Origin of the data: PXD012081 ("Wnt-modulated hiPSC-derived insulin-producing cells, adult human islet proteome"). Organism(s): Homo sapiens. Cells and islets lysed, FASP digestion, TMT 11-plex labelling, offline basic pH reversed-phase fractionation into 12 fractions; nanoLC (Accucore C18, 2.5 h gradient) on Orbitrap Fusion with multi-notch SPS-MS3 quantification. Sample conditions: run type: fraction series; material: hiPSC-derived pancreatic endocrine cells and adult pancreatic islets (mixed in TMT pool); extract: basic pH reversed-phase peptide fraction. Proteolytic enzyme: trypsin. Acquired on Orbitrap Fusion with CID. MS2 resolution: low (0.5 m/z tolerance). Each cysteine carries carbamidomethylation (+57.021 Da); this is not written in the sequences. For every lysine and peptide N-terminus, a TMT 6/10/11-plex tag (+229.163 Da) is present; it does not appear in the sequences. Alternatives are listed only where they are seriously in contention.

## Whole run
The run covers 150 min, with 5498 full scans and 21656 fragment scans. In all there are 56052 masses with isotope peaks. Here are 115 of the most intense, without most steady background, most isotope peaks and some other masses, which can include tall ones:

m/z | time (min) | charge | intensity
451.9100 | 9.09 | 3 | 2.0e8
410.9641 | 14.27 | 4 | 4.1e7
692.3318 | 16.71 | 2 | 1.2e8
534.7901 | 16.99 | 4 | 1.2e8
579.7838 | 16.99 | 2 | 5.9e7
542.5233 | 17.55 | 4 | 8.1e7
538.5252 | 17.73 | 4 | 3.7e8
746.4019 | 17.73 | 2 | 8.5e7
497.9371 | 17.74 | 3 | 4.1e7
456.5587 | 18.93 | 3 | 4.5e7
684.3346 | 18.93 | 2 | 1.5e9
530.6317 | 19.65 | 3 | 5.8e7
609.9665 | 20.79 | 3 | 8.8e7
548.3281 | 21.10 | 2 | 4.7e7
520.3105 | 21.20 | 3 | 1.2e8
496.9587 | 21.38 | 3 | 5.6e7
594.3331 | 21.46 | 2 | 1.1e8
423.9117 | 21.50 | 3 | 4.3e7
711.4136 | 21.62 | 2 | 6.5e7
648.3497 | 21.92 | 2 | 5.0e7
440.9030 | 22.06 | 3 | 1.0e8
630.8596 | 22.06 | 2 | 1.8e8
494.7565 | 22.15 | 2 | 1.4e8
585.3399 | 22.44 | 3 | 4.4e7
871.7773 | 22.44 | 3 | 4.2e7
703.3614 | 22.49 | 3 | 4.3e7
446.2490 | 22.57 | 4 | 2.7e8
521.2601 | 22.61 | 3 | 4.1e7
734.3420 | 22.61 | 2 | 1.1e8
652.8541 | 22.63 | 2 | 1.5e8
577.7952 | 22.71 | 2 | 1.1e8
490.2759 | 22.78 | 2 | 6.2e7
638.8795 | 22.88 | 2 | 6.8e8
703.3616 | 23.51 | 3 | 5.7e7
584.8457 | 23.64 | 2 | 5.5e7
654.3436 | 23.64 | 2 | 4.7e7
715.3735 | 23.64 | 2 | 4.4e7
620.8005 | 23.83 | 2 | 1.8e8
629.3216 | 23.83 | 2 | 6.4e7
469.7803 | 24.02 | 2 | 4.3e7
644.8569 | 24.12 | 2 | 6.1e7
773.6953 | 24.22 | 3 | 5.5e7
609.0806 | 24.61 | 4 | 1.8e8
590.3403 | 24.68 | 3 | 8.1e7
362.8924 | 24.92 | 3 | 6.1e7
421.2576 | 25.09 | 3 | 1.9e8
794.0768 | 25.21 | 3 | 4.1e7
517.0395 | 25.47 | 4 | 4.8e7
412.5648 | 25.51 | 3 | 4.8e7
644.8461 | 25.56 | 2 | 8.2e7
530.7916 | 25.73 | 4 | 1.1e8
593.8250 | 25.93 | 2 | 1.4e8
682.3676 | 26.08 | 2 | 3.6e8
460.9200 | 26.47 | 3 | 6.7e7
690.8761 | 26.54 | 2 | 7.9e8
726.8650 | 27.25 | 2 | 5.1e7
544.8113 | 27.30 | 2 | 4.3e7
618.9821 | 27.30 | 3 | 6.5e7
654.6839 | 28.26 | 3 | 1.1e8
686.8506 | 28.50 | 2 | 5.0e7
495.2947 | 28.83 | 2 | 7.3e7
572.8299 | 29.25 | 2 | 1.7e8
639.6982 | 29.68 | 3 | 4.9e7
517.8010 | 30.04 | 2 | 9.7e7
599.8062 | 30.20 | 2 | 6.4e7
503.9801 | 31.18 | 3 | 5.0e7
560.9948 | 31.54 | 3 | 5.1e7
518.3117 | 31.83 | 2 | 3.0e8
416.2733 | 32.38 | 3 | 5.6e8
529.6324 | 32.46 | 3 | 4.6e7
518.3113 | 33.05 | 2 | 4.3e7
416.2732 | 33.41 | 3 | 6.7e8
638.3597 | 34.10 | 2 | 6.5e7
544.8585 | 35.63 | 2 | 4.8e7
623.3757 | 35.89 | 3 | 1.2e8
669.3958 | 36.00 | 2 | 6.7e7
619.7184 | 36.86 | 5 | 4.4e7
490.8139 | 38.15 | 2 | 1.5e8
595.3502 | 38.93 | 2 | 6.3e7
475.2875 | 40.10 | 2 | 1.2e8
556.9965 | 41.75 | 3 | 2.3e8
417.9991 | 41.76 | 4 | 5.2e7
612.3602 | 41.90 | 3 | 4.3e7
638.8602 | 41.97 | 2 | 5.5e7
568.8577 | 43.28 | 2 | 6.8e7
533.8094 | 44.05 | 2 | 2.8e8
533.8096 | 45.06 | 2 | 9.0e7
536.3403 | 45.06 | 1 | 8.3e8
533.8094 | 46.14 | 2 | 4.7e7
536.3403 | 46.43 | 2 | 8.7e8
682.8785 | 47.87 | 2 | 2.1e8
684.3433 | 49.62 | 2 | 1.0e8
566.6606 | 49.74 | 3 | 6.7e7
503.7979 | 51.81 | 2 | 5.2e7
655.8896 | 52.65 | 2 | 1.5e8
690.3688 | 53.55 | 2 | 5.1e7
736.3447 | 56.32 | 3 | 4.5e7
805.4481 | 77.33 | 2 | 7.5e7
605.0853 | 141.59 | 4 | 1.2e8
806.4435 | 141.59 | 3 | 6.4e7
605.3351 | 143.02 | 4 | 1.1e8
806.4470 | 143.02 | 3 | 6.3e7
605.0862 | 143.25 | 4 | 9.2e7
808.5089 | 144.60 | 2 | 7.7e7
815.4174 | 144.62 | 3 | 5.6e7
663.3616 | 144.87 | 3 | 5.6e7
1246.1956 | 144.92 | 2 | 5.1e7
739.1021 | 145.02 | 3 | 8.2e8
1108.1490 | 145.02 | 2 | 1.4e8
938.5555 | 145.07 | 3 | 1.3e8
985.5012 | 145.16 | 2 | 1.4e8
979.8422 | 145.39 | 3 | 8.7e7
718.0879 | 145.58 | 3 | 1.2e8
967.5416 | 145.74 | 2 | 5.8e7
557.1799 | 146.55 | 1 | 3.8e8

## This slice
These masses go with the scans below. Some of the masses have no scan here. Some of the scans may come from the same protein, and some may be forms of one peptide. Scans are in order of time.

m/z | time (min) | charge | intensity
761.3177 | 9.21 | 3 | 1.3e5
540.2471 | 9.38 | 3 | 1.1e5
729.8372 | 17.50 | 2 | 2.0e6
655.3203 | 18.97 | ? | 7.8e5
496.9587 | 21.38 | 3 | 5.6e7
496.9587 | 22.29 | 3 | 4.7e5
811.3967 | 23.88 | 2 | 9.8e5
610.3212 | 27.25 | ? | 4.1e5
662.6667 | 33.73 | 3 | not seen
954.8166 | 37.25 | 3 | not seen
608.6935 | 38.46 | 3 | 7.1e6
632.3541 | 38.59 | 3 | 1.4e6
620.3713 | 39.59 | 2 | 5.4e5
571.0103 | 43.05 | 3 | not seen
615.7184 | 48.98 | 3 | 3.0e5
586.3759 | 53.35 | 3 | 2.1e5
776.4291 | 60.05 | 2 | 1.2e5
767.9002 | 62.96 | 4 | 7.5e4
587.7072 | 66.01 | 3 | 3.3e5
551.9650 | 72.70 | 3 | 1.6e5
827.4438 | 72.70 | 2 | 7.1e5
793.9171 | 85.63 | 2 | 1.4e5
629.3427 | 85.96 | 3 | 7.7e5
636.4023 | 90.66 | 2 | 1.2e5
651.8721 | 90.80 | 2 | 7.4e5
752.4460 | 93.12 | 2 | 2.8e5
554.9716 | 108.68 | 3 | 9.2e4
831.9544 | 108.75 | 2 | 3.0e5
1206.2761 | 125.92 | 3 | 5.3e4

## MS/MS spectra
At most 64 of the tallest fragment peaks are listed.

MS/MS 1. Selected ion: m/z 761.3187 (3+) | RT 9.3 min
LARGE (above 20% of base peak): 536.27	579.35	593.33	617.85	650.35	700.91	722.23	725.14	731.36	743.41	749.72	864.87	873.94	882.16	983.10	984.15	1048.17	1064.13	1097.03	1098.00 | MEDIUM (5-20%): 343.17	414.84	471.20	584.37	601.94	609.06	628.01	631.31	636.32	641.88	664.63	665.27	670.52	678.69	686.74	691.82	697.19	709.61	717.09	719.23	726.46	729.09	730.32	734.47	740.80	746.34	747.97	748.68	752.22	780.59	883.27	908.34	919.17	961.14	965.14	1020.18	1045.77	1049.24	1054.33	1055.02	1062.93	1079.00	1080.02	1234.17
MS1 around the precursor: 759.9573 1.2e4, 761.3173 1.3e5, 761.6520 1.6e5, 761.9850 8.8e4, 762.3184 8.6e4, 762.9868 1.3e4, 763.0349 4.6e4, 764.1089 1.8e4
Annotated peaks:
- 650.35: b(8)++
- 593.33: b(7)++
- 1048.17: b(6)
- 983.10: y(8)
- 1097.03: y(9)
- 700.91: b(9)++
- 873.94: b(12)++
- 722.23: y(6)
- 882.16: y(7)
- 536.27: y(4)
- 864.87: b(12)-H2O++
- 617.85: y(10)++
- 1098.00: y(9) isotope
- 984.15: y(8) isotope
- 471.20: b(2)
- 1049.24: b(6) isotope
- 691.82: b(9)-H2O++
- 1054.33: b(15)++
- 908.34: b(13)-H2O++
- 1234.17: y(10)
- 631.31: b(3)
- 780.59: b(10)++
- 883.27: y(7) isotope
- 919.17: b(5)
- 343.17: b(1)
- 665.27: y(5)
- 965.14: y(8)-H2O
Likeliest peptide: LQCQCEHNTCGESCNR
Reliability: near certain
Source protein: Laminin subunit alpha-1 (LAMA1, P25391)

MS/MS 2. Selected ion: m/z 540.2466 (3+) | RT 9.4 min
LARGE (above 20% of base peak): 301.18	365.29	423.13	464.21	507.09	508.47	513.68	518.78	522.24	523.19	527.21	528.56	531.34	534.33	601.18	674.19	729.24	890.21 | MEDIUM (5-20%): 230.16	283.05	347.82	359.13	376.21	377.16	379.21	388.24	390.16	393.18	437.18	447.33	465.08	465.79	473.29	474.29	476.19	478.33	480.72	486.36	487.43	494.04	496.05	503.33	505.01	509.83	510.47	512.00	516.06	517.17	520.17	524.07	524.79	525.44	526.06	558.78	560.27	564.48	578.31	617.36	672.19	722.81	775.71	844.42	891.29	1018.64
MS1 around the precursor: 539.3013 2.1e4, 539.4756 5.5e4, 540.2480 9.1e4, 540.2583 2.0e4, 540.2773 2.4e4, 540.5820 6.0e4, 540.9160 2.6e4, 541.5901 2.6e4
Annotated peaks:
- 534.33: prec-H2O+++
- 365.29: y(6)++
- 301.18: y(4)++
- 601.18: y(4)
- 464.21: y(3)
- 423.13: y(7)++
- 890.21: b(6)
- 729.24: y(6)
- 674.19: b(4)
- 503.33: b(2)
- 722.81: b(11)++
- 473.29: y(8)++
- 578.31: b(9)++
- 560.27: b(3)
- 844.42: y(7)
- 465.08: y(3) isotope
- 509.83: b(8)++
- 558.78: y(10)++
- 672.19: y(5)
- 390.16: b(1)
- 891.29: b(6) isotope
Likeliest peptide: CLGNTDGAHCER
Reliability: near certain
Source protein: Laminin subunit alpha-1 (LAMA1, P25391)

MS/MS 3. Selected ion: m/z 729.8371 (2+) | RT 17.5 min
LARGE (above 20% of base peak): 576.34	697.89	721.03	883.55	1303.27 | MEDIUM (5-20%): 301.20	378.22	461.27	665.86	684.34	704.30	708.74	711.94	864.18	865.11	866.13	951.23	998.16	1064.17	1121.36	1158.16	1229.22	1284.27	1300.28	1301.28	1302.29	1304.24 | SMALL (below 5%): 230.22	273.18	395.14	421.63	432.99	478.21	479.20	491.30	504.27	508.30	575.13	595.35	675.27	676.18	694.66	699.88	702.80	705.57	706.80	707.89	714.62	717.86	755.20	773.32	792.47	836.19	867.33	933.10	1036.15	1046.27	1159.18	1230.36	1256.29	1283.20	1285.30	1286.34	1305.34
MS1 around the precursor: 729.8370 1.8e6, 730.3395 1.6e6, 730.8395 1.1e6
Annotated peaks:
- 883.55: y(7)
- 576.34: b(3)
- 721.03: prec-H2O++
- 1121.36: b(8)
- 1158.16: y(9)
- 866.13: y(7)-NH3
- 951.23: b(6)
- 1064.17: b(7)
- 1284.27: b(9)
- 704.30: b(4)
- 998.16: y(8)
- 461.27: b(2)
- 864.18: b(5)
- 301.20: b(1)
- 1046.27: b(7)-H2O
- 595.35: y(5)
- 755.20: y(6)
- 933.10: b(6)-H2O
- 508.30: y(4)
- 1285.30: b(9) isotope
- 676.18: a(4)
- 395.14: y(3)
- 273.18: a(1)
- 1159.18: y(9) isotope
- 836.19: a(5)
- 867.33: y(7)-NH3 isotope
Likeliest peptide: ACDQCSLGYR
Reliability: near certain
Source protein: Laminin subunit alpha-1 (LAMA1, P25391)

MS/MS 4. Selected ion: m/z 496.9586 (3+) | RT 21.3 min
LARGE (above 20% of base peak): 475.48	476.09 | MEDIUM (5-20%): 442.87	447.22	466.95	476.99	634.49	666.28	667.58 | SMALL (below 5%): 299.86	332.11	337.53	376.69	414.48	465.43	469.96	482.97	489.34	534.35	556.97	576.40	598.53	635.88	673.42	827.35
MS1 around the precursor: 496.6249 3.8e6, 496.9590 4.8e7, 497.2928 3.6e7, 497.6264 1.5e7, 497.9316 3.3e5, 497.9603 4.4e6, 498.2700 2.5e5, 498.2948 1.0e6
Annotated peaks:
- 634.49: a(3)
- 414.48: y(6)++
- 556.97: y(8)++
- 337.53: y(4)++
- 673.42: y(4)
Likeliest peptide: M[+15.9949]ERPGPSLK
Reliability: very likely
Source protein: Inositol-3-phosphate synthase 1 (ISYNA1, Q9NPH2)

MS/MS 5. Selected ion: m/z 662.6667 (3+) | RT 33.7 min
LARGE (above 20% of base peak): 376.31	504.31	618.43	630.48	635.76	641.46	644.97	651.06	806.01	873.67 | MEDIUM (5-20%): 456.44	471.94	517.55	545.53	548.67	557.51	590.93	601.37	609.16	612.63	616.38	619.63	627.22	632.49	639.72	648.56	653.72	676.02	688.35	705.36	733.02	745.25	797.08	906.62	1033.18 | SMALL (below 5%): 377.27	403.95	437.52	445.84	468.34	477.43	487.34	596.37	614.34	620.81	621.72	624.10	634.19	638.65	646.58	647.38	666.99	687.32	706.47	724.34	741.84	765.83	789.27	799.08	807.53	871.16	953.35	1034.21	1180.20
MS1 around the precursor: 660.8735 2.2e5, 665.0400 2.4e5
Annotated peaks:
- 641.46: b(8)++
- 806.01: b(11)++
- 873.67: b(5)
- 376.31: y(1)
- 618.43: y(3)
- 504.31: y(2)
- 676.02: b(9)-H2O++
- 632.49: b(8)-H2O++
- 517.55: b(6)++
- 557.51: y(7)++
- 705.36: y(4)
- 797.08: b(11)-H2O++
- 733.02: b(10)-H2O++
- 745.25: b(4)
- 619.63: y(3) isotope
- 456.44: b(2)
- 590.93: b(7)++
- 616.38: b(3)
- 601.37: y(3)-NH3
- 688.35: y(4)-NH3
- 741.84: b(10)++
- 687.32: y(4)-H2O
- 477.43: y(6)++
- 953.35: y(6)
- 765.83: y(10)++
- 377.27: y(1) isotope
- 706.47: y(4) isotope
Likeliest peptide: ILCEQCM[+15.9949]TSNQK
Reliability: near certain
Source protein: Transcriptional repressor p66-beta (GATAD2B, Q8WXI9)

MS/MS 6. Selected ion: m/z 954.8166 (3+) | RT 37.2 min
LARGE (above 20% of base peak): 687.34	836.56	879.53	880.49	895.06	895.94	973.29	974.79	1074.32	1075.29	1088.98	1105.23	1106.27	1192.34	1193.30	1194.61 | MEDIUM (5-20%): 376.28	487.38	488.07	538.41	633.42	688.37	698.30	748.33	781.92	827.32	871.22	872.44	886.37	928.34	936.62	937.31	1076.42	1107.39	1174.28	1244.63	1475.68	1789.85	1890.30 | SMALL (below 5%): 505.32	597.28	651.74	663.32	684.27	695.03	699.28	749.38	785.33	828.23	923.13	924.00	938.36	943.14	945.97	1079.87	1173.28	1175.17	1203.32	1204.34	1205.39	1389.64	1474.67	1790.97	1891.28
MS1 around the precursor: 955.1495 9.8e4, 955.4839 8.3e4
Annotated peaks:
- 836.56: b(15)-H2O++
- 895.06: b(16)++
- 973.29: y(6)
- 1074.32: y(7)
- 1192.34: b(10)
- 1088.98: y(18)++
- 879.53: y(14)++
- 1106.27: b(20)-H2O++
- 687.34: b(5)
- 1105.23: b(9)
- 487.38: y(6)++
- 886.37: b(16)-NH3++ or b(16)-H2O++
- 688.37: b(5) isotope
- 827.32: y(13)-NH3++ or y(13)-H2O++
- 488.07: y(2)-NH3
- 871.22: b(7)
- 1174.28: b(10)-H2O
- 748.33: y(4)
- 1175.17: b(10)-H2O isotope
Likeliest peptide: QGGSQPSSFSPGQSQVTPQDQEK
Reliability: near certain
Source protein: Cleavage stimulation factor subunit 2 tau variant (CSTF2T, Q9H0L4)

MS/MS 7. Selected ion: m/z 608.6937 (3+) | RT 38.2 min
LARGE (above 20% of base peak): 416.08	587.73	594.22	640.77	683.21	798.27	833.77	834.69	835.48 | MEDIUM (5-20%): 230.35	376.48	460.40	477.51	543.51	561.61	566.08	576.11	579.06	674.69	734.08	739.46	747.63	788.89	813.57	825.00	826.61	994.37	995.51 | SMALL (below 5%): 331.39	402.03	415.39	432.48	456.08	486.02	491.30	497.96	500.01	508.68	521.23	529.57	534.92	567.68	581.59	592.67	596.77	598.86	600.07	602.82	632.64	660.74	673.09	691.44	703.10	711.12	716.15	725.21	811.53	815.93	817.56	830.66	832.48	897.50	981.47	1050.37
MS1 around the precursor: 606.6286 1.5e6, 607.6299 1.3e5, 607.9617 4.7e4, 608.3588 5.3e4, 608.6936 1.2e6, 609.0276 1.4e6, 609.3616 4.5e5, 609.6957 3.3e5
Annotated peaks:
- 683.21: y(10)++
- 640.77: y(3)
- 416.08: b(5)++
- 813.57: b(5)-NH3
- 826.61: y(5)
- 674.69: b(10)++ or b(4)
- 477.51: y(2)
- 747.63: y(11)++
- 561.61: b(3)
- 376.48: y(1)
- 460.40: b(2)
- 576.11: y(8)++
- 725.21: b(11)++
- 632.64: y(9)++
- 500.01: b(7)++
- 830.66: b(5)
- 331.39: b(1)
Likeliest peptide: TETIRPASVYTK
Reliability: near certain
Source protein: Carnitine O-palmitoyltransferase 2, mitochondrial (CPT2, P23786)

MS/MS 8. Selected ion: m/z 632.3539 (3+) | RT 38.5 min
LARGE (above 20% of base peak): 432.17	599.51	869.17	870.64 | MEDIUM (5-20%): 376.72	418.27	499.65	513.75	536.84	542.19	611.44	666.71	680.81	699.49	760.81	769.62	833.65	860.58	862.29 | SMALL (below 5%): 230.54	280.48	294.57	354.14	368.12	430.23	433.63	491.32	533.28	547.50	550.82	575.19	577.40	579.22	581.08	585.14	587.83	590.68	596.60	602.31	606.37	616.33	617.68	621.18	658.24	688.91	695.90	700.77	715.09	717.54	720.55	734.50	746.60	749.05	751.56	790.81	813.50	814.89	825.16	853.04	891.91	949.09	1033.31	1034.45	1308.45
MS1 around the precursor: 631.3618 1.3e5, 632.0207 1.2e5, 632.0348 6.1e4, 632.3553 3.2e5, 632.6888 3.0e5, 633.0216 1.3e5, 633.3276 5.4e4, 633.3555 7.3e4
Annotated peaks:
- 870.64: y(5)
- 432.17: b(3)++
- 680.81: b(7)++
- 542.19: b(5)++
- 513.75: b(4)++
- 699.49: y(3)
- 760.81: b(8)++
- 368.12: b(2)++
- 813.50: y(4)
- 294.57: b(1)++
Likeliest peptide: KFQYGNYCK
Reliability: near certain
Source protein: 7SK snRNA methylphosphate capping enzyme (MEPCE, Q7L2J0)

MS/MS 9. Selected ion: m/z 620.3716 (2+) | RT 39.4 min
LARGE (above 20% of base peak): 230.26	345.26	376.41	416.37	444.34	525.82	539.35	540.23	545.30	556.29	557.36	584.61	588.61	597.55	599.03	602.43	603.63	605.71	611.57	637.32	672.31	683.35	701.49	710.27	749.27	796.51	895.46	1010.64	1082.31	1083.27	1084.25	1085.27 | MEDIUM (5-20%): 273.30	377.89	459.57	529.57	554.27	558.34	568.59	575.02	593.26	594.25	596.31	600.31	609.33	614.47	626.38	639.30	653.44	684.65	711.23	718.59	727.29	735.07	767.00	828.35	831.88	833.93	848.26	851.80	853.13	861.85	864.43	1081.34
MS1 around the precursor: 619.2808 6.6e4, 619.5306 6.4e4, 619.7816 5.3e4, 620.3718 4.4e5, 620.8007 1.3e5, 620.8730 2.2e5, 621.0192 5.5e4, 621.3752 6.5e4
Annotated peaks:
- 683.35: y(4)
- 796.51: y(5)
- 557.36: b(3)
- 444.34: b(2)
- 611.57: prec-H2O++
- 345.26: b(1)
- 895.46: y(6)
- 376.41: y(1)
- 701.49: b(5)
- 539.35: y(2) or b(3)-H2O
- 416.37: a(2)
- 626.38: y(3)
- 864.43: b(6)
- 596.31: b(4)-H2O
- 614.47: b(4)
- 558.34: b(3) isotope
Likeliest peptide: DVIGSYK
Reliability: near certain
Source protein: Necdin (NDN, Q99608)

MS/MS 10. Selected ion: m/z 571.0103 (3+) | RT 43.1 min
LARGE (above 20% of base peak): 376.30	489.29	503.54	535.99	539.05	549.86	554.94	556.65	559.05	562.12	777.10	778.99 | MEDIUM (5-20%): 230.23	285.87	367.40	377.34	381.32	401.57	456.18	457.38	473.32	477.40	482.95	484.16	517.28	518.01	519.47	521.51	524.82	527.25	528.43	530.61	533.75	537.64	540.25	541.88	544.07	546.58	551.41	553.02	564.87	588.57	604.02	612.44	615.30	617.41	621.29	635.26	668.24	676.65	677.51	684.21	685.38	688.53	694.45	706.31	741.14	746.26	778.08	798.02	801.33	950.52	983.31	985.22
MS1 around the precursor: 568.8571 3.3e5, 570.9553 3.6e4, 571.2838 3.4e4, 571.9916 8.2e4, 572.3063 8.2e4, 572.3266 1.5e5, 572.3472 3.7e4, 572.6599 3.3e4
Annotated peaks:
- 539.05: b(6)++
- 535.99: y(2)
- 376.30: y(1)
- 503.54: b(5)++
- 668.24: b(8)++
- 588.57: b(7)++
- 706.31: y(4)
- 617.41: y(3)-H2O
- 381.32: b(3)++
- 635.26: y(3)
- 377.34: y(1) isotope
- 950.52: y(6)
Likeliest peptide: SKSPFAVCK
Reliability: very likely
Source protein: Exportin-4 (XPO4, Q9C0E2)

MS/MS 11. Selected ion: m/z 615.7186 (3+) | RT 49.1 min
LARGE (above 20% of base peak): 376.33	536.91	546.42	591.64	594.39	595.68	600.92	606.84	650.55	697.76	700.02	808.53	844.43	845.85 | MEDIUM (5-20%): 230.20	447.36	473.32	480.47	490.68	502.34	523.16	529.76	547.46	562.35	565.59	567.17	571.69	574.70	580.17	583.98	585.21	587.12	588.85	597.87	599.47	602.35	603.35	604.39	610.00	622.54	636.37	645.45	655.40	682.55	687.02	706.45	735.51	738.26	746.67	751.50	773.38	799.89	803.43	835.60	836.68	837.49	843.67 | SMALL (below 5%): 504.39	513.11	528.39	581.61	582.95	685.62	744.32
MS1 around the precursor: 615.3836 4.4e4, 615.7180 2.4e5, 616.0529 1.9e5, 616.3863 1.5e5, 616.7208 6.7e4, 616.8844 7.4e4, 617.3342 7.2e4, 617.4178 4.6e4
Annotated peaks:
- 600.92: b(6)++
- 650.55: b(7)++
- 546.42: y(3)
- 700.02: b(8)++
- 536.91: b(5)++
- 376.33: y(1)
- 447.36: y(2)
- 645.45: y(4)
- 687.02: y(8)++
- 735.51: b(9)++
- 610.00: prec-H2O+++
- 480.47: b(4)++
- 602.35: b(3)
- 473.32: b(2)
- 751.50: y(9)++
- 622.54: y(7)++
- 547.46: y(3) isotope
Likeliest peptide: NEEKLQVVAK
Reliability: near certain
Source protein: Inactive hydroxysteroid dehydrogenase-like protein 1 (HSDL1, Q3SXM5)

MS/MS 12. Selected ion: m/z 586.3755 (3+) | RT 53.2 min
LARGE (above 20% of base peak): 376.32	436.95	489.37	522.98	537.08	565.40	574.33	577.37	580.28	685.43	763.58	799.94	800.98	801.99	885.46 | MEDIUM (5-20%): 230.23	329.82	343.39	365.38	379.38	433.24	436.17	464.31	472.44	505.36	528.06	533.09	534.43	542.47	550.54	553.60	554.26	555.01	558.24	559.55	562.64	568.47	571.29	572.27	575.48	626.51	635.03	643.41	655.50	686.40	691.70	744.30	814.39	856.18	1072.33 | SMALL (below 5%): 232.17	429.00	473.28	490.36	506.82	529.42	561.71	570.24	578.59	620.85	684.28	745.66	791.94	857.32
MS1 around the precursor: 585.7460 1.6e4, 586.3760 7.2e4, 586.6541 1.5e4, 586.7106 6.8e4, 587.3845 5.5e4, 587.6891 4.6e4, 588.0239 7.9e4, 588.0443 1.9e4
Annotated peaks:
- 537.08: b(6)++
- 436.95: b(4)++
- 685.43: y(4)
- 376.32: y(1)
- 885.46: y(6)
- 489.37: y(2)
- 550.54: y(8)++
- 635.03: b(8)++
- 472.44: b(5)++
- 691.70: b(9)++
- 571.29: y(3)-NH3
- 686.40: y(4) isotope
- 343.39: y(4)++
- 559.55: a(1)
- 379.38: b(3)++
- 329.82: b(2)++
- 814.39: y(5)
- 490.36: y(2) isotope
Likeliest peptide: KAVDAEPVLK
Reliability: near certain
Source protein: Suppressor of IKBKE 1 (SIKE1, Q9BRV8)

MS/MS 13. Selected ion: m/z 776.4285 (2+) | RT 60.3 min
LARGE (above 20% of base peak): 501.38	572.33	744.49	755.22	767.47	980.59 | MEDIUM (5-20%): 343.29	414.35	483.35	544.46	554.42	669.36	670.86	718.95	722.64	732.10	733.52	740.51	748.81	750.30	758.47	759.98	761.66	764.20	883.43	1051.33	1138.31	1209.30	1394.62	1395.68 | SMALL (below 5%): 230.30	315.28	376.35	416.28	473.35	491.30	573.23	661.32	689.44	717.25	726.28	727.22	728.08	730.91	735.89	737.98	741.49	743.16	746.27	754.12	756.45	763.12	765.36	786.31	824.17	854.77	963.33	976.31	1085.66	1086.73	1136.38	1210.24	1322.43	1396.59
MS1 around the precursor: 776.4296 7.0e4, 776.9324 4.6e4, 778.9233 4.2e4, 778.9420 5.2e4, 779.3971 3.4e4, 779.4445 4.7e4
Annotated peaks:
- 980.59: y(9)
- 572.33: b(4)
- 501.38: b(3)
- 767.47: prec-H2O++
- 1138.31: y(11)
- 1209.30: y(12)
- 554.42: b(4)-H2O
- 883.43: y(8)
- 414.35: b(2)
- 1051.33: y(10)
- 343.29: b(1)
- 544.46: a(4)
- 669.36: b(5)
- 483.35: b(3)-H2O
- 1210.24: y(12) isotope
- 315.28: a(1)
- 573.23: b(4) isotope
- 473.35: a(3)
- 416.28: y(4)
- 786.31: y(7)
- 689.44: y(6)
Likeliest peptide: LASAPPPLCPSGR
Reliability: near certain
Source protein: 5'-3' exonuclease PLD3 (PLD3, Q8IV08)

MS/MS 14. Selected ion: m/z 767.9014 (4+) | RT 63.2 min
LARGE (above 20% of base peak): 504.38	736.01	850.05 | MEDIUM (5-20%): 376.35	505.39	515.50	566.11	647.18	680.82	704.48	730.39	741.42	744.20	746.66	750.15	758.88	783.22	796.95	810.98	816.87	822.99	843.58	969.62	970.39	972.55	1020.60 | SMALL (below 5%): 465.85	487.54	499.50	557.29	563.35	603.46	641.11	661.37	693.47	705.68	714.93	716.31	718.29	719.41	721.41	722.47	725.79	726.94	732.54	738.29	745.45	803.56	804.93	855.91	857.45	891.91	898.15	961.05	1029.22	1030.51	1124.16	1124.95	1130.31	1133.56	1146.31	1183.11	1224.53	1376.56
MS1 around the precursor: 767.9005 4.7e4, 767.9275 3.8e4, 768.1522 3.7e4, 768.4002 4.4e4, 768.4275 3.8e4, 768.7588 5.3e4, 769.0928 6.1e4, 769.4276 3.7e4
Annotated peaks:
- 504.38: y(2)
- 970.39: y(16)++
- 566.11: b(9)++
- 750.15: y(12)++
- 704.48: y(4)
- 376.35: y(1)
- 1020.60: y(17)++
- 603.46: y(3)
- 1183.11: b(21)++
- 1133.56: b(20)++
- 661.37: b(4)
- 803.56: y(5)
- 857.45: y(14)++
- 705.68: y(4) isotope
Likeliest peptide: DSTQTPAVTPQSQPATTDSTVTVQK with a sodium ion in place of a proton (+21.982 Da); the site is not settled
Reliability: toss-up
Source protein: Carnitine O-palmitoyltransferase 2, mitochondrial (CPT2, P23786), if the peptide is right

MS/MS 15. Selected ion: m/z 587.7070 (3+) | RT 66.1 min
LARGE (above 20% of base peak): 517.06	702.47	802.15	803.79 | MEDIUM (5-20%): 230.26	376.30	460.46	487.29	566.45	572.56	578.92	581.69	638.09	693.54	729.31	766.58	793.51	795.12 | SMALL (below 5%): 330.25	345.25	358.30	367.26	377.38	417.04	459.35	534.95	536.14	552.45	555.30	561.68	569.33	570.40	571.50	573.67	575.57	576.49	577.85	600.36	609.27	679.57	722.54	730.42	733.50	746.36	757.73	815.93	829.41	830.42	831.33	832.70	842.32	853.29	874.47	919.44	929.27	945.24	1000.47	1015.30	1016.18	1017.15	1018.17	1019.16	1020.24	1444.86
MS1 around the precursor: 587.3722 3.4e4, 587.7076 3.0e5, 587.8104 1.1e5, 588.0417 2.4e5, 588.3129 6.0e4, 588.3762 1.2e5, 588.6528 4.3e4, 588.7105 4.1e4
Annotated peaks:
- 517.06: y(5)++
- 702.47: y(8)++
- 638.09: y(7)++
- 693.54: b(8)++ or y(8)-H2O++
- 729.31: b(4)
- 376.30: y(1)
- 460.46: y(4)++
- 487.29: b(2)
- 417.04: y(3)++
- 733.50: y(2)
- 600.36: b(3)
- 842.32: b(5)
- 730.42: b(4) isotope
- 832.70: y(3)
- 330.25: a(1)
- 377.38: y(1) isotope
Likeliest peptide: QELELSVKK
Reliability: near certain
Source protein: UTP--glucose-1-phosphate uridylyltransferase (UGP2, Q16851)

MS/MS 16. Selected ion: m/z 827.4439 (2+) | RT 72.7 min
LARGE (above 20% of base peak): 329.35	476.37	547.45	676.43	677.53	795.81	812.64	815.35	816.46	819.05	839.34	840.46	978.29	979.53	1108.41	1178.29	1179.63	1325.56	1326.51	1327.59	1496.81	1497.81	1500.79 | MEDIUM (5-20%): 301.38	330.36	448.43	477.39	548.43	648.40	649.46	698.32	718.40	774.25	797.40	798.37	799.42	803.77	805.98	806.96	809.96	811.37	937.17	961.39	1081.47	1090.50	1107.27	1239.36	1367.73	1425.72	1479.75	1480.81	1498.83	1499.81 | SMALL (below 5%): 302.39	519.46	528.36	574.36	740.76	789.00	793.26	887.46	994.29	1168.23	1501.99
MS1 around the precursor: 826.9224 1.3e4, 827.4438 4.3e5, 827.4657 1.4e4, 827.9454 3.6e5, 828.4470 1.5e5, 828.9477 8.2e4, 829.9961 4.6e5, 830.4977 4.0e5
Annotated peaks:
- 676.43: b(4)
- 815.35: y(8)
- 839.34: b(5)
- 978.29: y(9)
- 329.35: b(1)
- 476.37: b(2)
- 1325.56: y(12)
- 547.45: b(3)
- 1178.29: y(11)
- 301.38: a(1)
- 1107.27: y(10)
- 548.43: b(3) isotope
- 811.37: a(5)
- 798.37: y(8)-NH3
- 648.40: a(4)
- 797.40: y(8)-H2O
- 961.39: y(9)-NH3
- 718.40: y(7)
- 448.43: a(2)
- 1090.50: y(10)-NH3
- 1479.75: b(12)
- 799.42: y(8)-NH3 isotope
- 519.46: a(3)
- 574.36: y(5)
Likeliest peptide: VFAEYPGSSAQLR
Reliability: near certain
Source protein: HEAT repeat-containing protein 1 (HEATR1, Q9H583)

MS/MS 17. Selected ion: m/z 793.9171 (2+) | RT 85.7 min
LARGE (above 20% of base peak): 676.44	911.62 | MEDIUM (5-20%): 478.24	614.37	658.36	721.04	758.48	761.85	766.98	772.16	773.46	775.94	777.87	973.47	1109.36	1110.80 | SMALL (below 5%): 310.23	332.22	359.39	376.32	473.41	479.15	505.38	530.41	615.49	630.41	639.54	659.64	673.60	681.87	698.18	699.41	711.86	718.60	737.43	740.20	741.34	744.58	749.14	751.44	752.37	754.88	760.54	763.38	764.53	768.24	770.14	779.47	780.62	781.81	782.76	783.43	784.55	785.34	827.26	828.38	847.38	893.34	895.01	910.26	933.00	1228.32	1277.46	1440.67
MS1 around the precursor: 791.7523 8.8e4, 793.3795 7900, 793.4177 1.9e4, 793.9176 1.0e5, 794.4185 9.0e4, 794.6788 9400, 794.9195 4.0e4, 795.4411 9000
Annotated peaks:
- 911.62: b(7)
- 676.44: y(6)
- 1109.36: b(9)
- 478.24: y(4)
- 614.37: b(4)
- 973.47: y(9)
- 658.36: y(6)-H2O
- 1440.67: b(12)
- 310.23: y(2)
- 479.15: y(4) isotope
- 893.34: b(7)-H2O
- 615.49: b(4) isotope
Likeliest peptide: EPSAPSIPTPAYQ
Reliability: near certain
Source protein: Programmed cell death 6-interacting protein (PDCD6IP, Q8WUM4)

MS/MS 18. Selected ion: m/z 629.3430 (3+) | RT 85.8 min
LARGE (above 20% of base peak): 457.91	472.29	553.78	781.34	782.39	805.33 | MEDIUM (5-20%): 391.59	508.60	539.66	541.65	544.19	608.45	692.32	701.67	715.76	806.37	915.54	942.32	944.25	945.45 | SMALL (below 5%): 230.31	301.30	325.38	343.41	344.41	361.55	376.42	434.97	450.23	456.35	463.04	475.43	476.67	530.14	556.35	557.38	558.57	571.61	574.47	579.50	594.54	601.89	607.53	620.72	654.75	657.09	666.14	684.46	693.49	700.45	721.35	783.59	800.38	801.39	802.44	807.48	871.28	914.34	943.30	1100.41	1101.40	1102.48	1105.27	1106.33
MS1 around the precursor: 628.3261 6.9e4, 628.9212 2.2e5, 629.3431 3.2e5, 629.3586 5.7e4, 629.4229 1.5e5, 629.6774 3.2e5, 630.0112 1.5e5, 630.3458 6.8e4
Annotated peaks:
- 781.34: y(8)
- 553.78: b(7)++
- 805.33: b(5)
- 782.39: y(8) isotope
- 806.37: b(5) isotope
- 944.25: y(9)
- 715.76: b(10)++
- 544.19: b(7)-H2O++
- 391.59: y(8)++
- 945.45: y(9) isotope
- 942.32: b(6)
- 692.32: b(4)
- 556.35: y(6)
- 943.30: b(6) isotope
- 693.49: b(4) isotope
- 684.46: y(7)
Likeliest peptide: YGELLHYPQVPGGAR
Reliability: near certain
Source protein: FRAS1-related extracellular matrix protein 2 (FREM2, Q5SZK8)

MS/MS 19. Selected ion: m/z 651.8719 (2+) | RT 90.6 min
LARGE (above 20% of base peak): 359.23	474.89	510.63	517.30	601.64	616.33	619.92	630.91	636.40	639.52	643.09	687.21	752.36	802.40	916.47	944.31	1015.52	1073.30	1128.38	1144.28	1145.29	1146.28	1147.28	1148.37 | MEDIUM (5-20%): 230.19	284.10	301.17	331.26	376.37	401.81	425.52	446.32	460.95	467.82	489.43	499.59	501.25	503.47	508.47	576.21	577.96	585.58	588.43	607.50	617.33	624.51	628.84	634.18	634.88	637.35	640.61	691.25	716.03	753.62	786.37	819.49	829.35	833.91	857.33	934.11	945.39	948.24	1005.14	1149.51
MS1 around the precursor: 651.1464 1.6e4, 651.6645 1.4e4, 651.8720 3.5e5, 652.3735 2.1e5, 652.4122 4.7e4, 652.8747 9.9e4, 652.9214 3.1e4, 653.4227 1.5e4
Annotated peaks:
- 616.33: b(4)
- 916.47: b(6)
- 643.09: prec-H2O++
- 944.31: y(8)
- 1015.52: b(7)
- 517.30: b(3)
- 802.40: b(5)
- 359.23: b(1)
- 857.33: y(7)
- 786.37: y(6)
- 331.26: a(1)
- 617.33: b(4) isotope
- 446.32: b(2)
- 945.39: y(8) isotope
- 501.25: y(4)
Likeliest peptide: ESAVWNVLR
Reliability: near certain
Source protein: Necdin (NDN, Q99608)

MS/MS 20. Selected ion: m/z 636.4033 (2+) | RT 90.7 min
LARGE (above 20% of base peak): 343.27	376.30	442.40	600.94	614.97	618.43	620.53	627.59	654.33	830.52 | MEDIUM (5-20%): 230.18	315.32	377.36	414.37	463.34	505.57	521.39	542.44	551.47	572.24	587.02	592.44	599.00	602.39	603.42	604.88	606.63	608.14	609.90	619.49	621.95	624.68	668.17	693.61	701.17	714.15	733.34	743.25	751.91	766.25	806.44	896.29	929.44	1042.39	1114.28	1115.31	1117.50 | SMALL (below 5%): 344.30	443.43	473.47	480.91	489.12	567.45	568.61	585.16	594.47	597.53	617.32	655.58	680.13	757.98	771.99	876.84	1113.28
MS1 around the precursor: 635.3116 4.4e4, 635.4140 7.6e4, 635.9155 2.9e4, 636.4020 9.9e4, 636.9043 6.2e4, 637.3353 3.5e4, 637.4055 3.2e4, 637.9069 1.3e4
Annotated peaks:
- 830.52: y(5)
- 618.43: y(3)
- 442.40: b(2)
- 627.59: prec-H2O++
- 343.27: b(1)
- 376.30: y(1)
- 654.33: b(4)
- 929.44: y(6)
- 414.37: a(2)
- 315.32: a(1)
- 521.39: b(3)-H2O
- 619.49: y(3) isotope
- 377.36: y(1) isotope
- 443.43: b(2) isotope
Likeliest peptide: LVPDLEK
Reliability: likely
Other contenders: IVPDIEK - long shot
Source protein: STAM-binding protein (STAMBP, O95630) (or a close relative)

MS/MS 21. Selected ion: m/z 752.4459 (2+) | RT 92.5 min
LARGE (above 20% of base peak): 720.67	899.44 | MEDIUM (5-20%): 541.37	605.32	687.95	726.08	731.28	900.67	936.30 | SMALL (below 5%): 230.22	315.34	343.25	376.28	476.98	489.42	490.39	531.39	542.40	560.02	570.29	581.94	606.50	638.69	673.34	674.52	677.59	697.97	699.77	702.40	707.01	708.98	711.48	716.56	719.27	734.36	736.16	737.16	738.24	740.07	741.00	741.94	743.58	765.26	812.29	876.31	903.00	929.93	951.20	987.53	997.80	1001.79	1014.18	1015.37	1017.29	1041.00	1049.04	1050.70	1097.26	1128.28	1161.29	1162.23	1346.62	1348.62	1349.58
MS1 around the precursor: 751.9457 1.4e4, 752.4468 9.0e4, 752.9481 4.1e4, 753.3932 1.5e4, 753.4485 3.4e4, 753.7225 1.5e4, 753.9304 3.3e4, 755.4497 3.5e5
Annotated peaks:
- 899.44: y(6)
- 605.32: b(3)
- 987.53: a(7)
- 376.28: y(1)
- 743.58: prec-H2O++
- 673.34: y(4)
- 489.42: y(2)
- 606.50: b(3) isotope
- 674.52: y(4) isotope
Likeliest peptide: IM[+15.9949]DPEIALK
Reliability: near certain
Source protein: Cleavage stimulation factor subunit 2 tau variant (CSTF2T, Q9H0L4)

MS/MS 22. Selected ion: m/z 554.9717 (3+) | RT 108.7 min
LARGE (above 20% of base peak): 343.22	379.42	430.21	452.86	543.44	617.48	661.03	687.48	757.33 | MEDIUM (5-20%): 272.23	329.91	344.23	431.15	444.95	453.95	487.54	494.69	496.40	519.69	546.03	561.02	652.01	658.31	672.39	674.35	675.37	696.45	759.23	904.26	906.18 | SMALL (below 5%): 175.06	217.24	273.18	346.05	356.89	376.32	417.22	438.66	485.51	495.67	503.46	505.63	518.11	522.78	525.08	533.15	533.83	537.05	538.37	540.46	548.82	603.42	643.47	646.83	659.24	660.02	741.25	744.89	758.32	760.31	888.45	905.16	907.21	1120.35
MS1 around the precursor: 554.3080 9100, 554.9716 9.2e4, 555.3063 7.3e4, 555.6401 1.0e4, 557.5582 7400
Annotated peaks:
- 661.03: b(10)++
- 617.48: b(9)++
- 343.22: y(3)
- 687.48: b(11)-H2O++
- 543.44: y(5)
- 430.21: y(4)
- 452.86: b(6)++
- 379.42: b(5)++
- 757.33: b(5)
- 272.23: y(2)
- 759.23: y(7)
- 494.69: y(9)-NH3++ or y(9)-H2O++
- 652.01: b(10)-H2O++
- 658.31: b(4)
- 487.54: b(7)-H2O++
- 496.40: b(7)++
- 906.18: y(8)
- 696.45: b(11)++
- 431.15: y(4) isotope
- 672.39: y(6)
- 888.45: y(8)-H2O
- 1120.35: b(8)
- 659.24: b(4) isotope
- 758.32: b(5) isotope
- 907.21: y(8) isotope
- 503.46: y(9)++
- 760.31: y(7) isotope
- 417.22: a(2)
Likeliest peptide: TNVNVFSELSAPR
Reliability: near certain
Source protein: Retinoic acid-induced protein 3 (GPRC5A, Q8NFJ5)

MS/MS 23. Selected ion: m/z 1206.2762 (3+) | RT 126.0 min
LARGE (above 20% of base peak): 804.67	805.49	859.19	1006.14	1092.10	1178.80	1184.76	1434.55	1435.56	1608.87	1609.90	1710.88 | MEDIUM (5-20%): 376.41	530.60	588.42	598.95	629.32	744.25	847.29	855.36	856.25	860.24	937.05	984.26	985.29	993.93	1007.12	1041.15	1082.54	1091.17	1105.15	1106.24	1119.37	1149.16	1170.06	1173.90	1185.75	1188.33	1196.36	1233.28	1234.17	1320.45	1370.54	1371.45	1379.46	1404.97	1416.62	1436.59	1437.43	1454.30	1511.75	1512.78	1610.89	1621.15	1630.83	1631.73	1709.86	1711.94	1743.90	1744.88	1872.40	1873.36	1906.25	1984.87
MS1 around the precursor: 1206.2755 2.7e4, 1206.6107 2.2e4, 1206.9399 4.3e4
Annotated peaks:
- 1608.87: y(12)
- 1609.90: y(12) isotope
- 1434.55: b(11)
- 1435.56: b(11) isotope
- 1006.14: b(7)
- 859.19: b(6)
- 1710.88: y(13) isotope
- 1709.86: y(13)
- 855.36: y(13)++
- 984.26: y(6)
- 744.25: b(5)
- 629.32: b(4)
- 1233.28: b(9)
- 1234.17: b(9) isotope
- 847.29: y(5)
- 993.93: y(15)++
- 937.05: y(14)++
- 1196.36: y(8)
- 1379.46: y(22)++
- 1511.75: y(11)
- 1007.12: b(7) isotope
- 1630.83: b(13)
- 985.29: y(6) isotope
- 1631.73: b(13) isotope
- 1744.88: b(14) isotope
- 1416.62: b(11)-H2O
- 1082.54: y(7)-NH3 or y(17)-H2O++
- 1621.15: b(27)++
- 1512.78: y(11) isotope
- 588.42: y(3)
- 860.24: b(6) isotope
- 1743.90: b(14)
- 1320.45: b(10)
- 598.95: y(8)++
Likeliest peptide: SNVVDDM[+15.9949]VQSNPVLYTPGEEPDHCVVIK isolated at M+1
Reliability: very likely
Source protein: Inositol-3-phosphate synthase 1 (ISYNA1, Q9NPH2)

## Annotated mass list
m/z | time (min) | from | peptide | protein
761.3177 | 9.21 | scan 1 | LQCQCEHNTCGESCNR | LAMA1
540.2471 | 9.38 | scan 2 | CLGNTDGAHCER | LAMA1
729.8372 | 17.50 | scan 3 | ACDQCSLGYR | LAMA1
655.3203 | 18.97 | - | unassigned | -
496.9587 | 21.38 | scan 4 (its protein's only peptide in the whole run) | M[+15.9949]ERPGPSLK | ISYNA1 (rests on one peptide)
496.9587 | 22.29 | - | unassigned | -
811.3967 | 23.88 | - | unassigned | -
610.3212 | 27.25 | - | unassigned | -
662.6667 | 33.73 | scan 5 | ILCEQCM[+15.9949]TSNQK | GATAD2B
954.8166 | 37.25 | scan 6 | QGGSQPSSFSPGQSQVTPQDQEK | CSTF2T
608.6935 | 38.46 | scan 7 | TETIRPASVYTK | CPT2
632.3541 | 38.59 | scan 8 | KFQYGNYCK | MEPCE
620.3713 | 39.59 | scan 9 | DVIGSYK | NDN
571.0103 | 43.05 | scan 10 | SKSPFAVCK | XPO4
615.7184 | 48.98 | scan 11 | NEEKLQVVAK | HSDL1
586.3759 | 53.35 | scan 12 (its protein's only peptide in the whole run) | KAVDAEPVLK | SIKE1 (rests on one peptide)
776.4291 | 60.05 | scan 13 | LASAPPPLCPSGR | PLD3
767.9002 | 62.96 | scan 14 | DSTQTPAVTPQSQPATTDSTVTVQK, carrying a sodium ion in place of a proton (+21.982 Da) at an undetermined site (only a guess) | CPT2, if the peptide is right
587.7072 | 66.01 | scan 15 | QELELSVKK | UGP2
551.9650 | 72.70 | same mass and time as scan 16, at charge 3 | VFAEYPGSSAQLR | HEATR1
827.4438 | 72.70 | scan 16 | VFAEYPGSSAQLR | HEATR1
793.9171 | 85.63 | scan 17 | EPSAPSIPTPAYQ | PDCD6IP
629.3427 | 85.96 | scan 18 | YGELLHYPQVPGGAR | FREM2
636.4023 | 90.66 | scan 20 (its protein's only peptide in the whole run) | LVPDLEK (I or L uncertain) | STAMBP (or a close relative) (rests on one peptide)
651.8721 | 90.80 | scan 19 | ESAVWNVLR | NDN
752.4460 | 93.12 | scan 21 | IM[+15.9949]DPEIALK | CSTF2T
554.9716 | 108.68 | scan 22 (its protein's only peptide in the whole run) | TNVNVFSELSAPR | GPRC5A (rests on one peptide)
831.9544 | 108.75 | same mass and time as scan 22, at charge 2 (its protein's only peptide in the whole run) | TNVNVFSELSAPR | GPRC5A (rests on one peptide)
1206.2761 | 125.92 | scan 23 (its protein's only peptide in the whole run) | SNVVDDM[+15.9949]VQSNPVLYTPGEEPDHCVVIK isolated at M+1 | ISYNA1 (rests on one peptide)

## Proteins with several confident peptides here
- Scans 1, 2 and 3: 3 peptides of Laminin subunit alpha-1 (LAMA1, P25391). These scans cover residues 288-303, 873-884 and 1073-1082 of its 3075 residues.
- Scans 4 and 23: 2 peptides of Inositol-3-phosphate synthase 1 (ISYNA1, Q9NPH2). These scans cover residues 357-384 and 508-516 of its 558 residues.
- Scans 6 and 21: 2 peptides of Cleavage stimulation factor subunit 2 tau variant (CSTF2T, Q9H0L4). These scans cover residues 181-189 and 554-576 of its 616 residues.
- Scans 9 and 19: 2 peptides of Necdin (NDN, Q99608). These scans cover residues 127-133 and 207-215 of its 321 residues.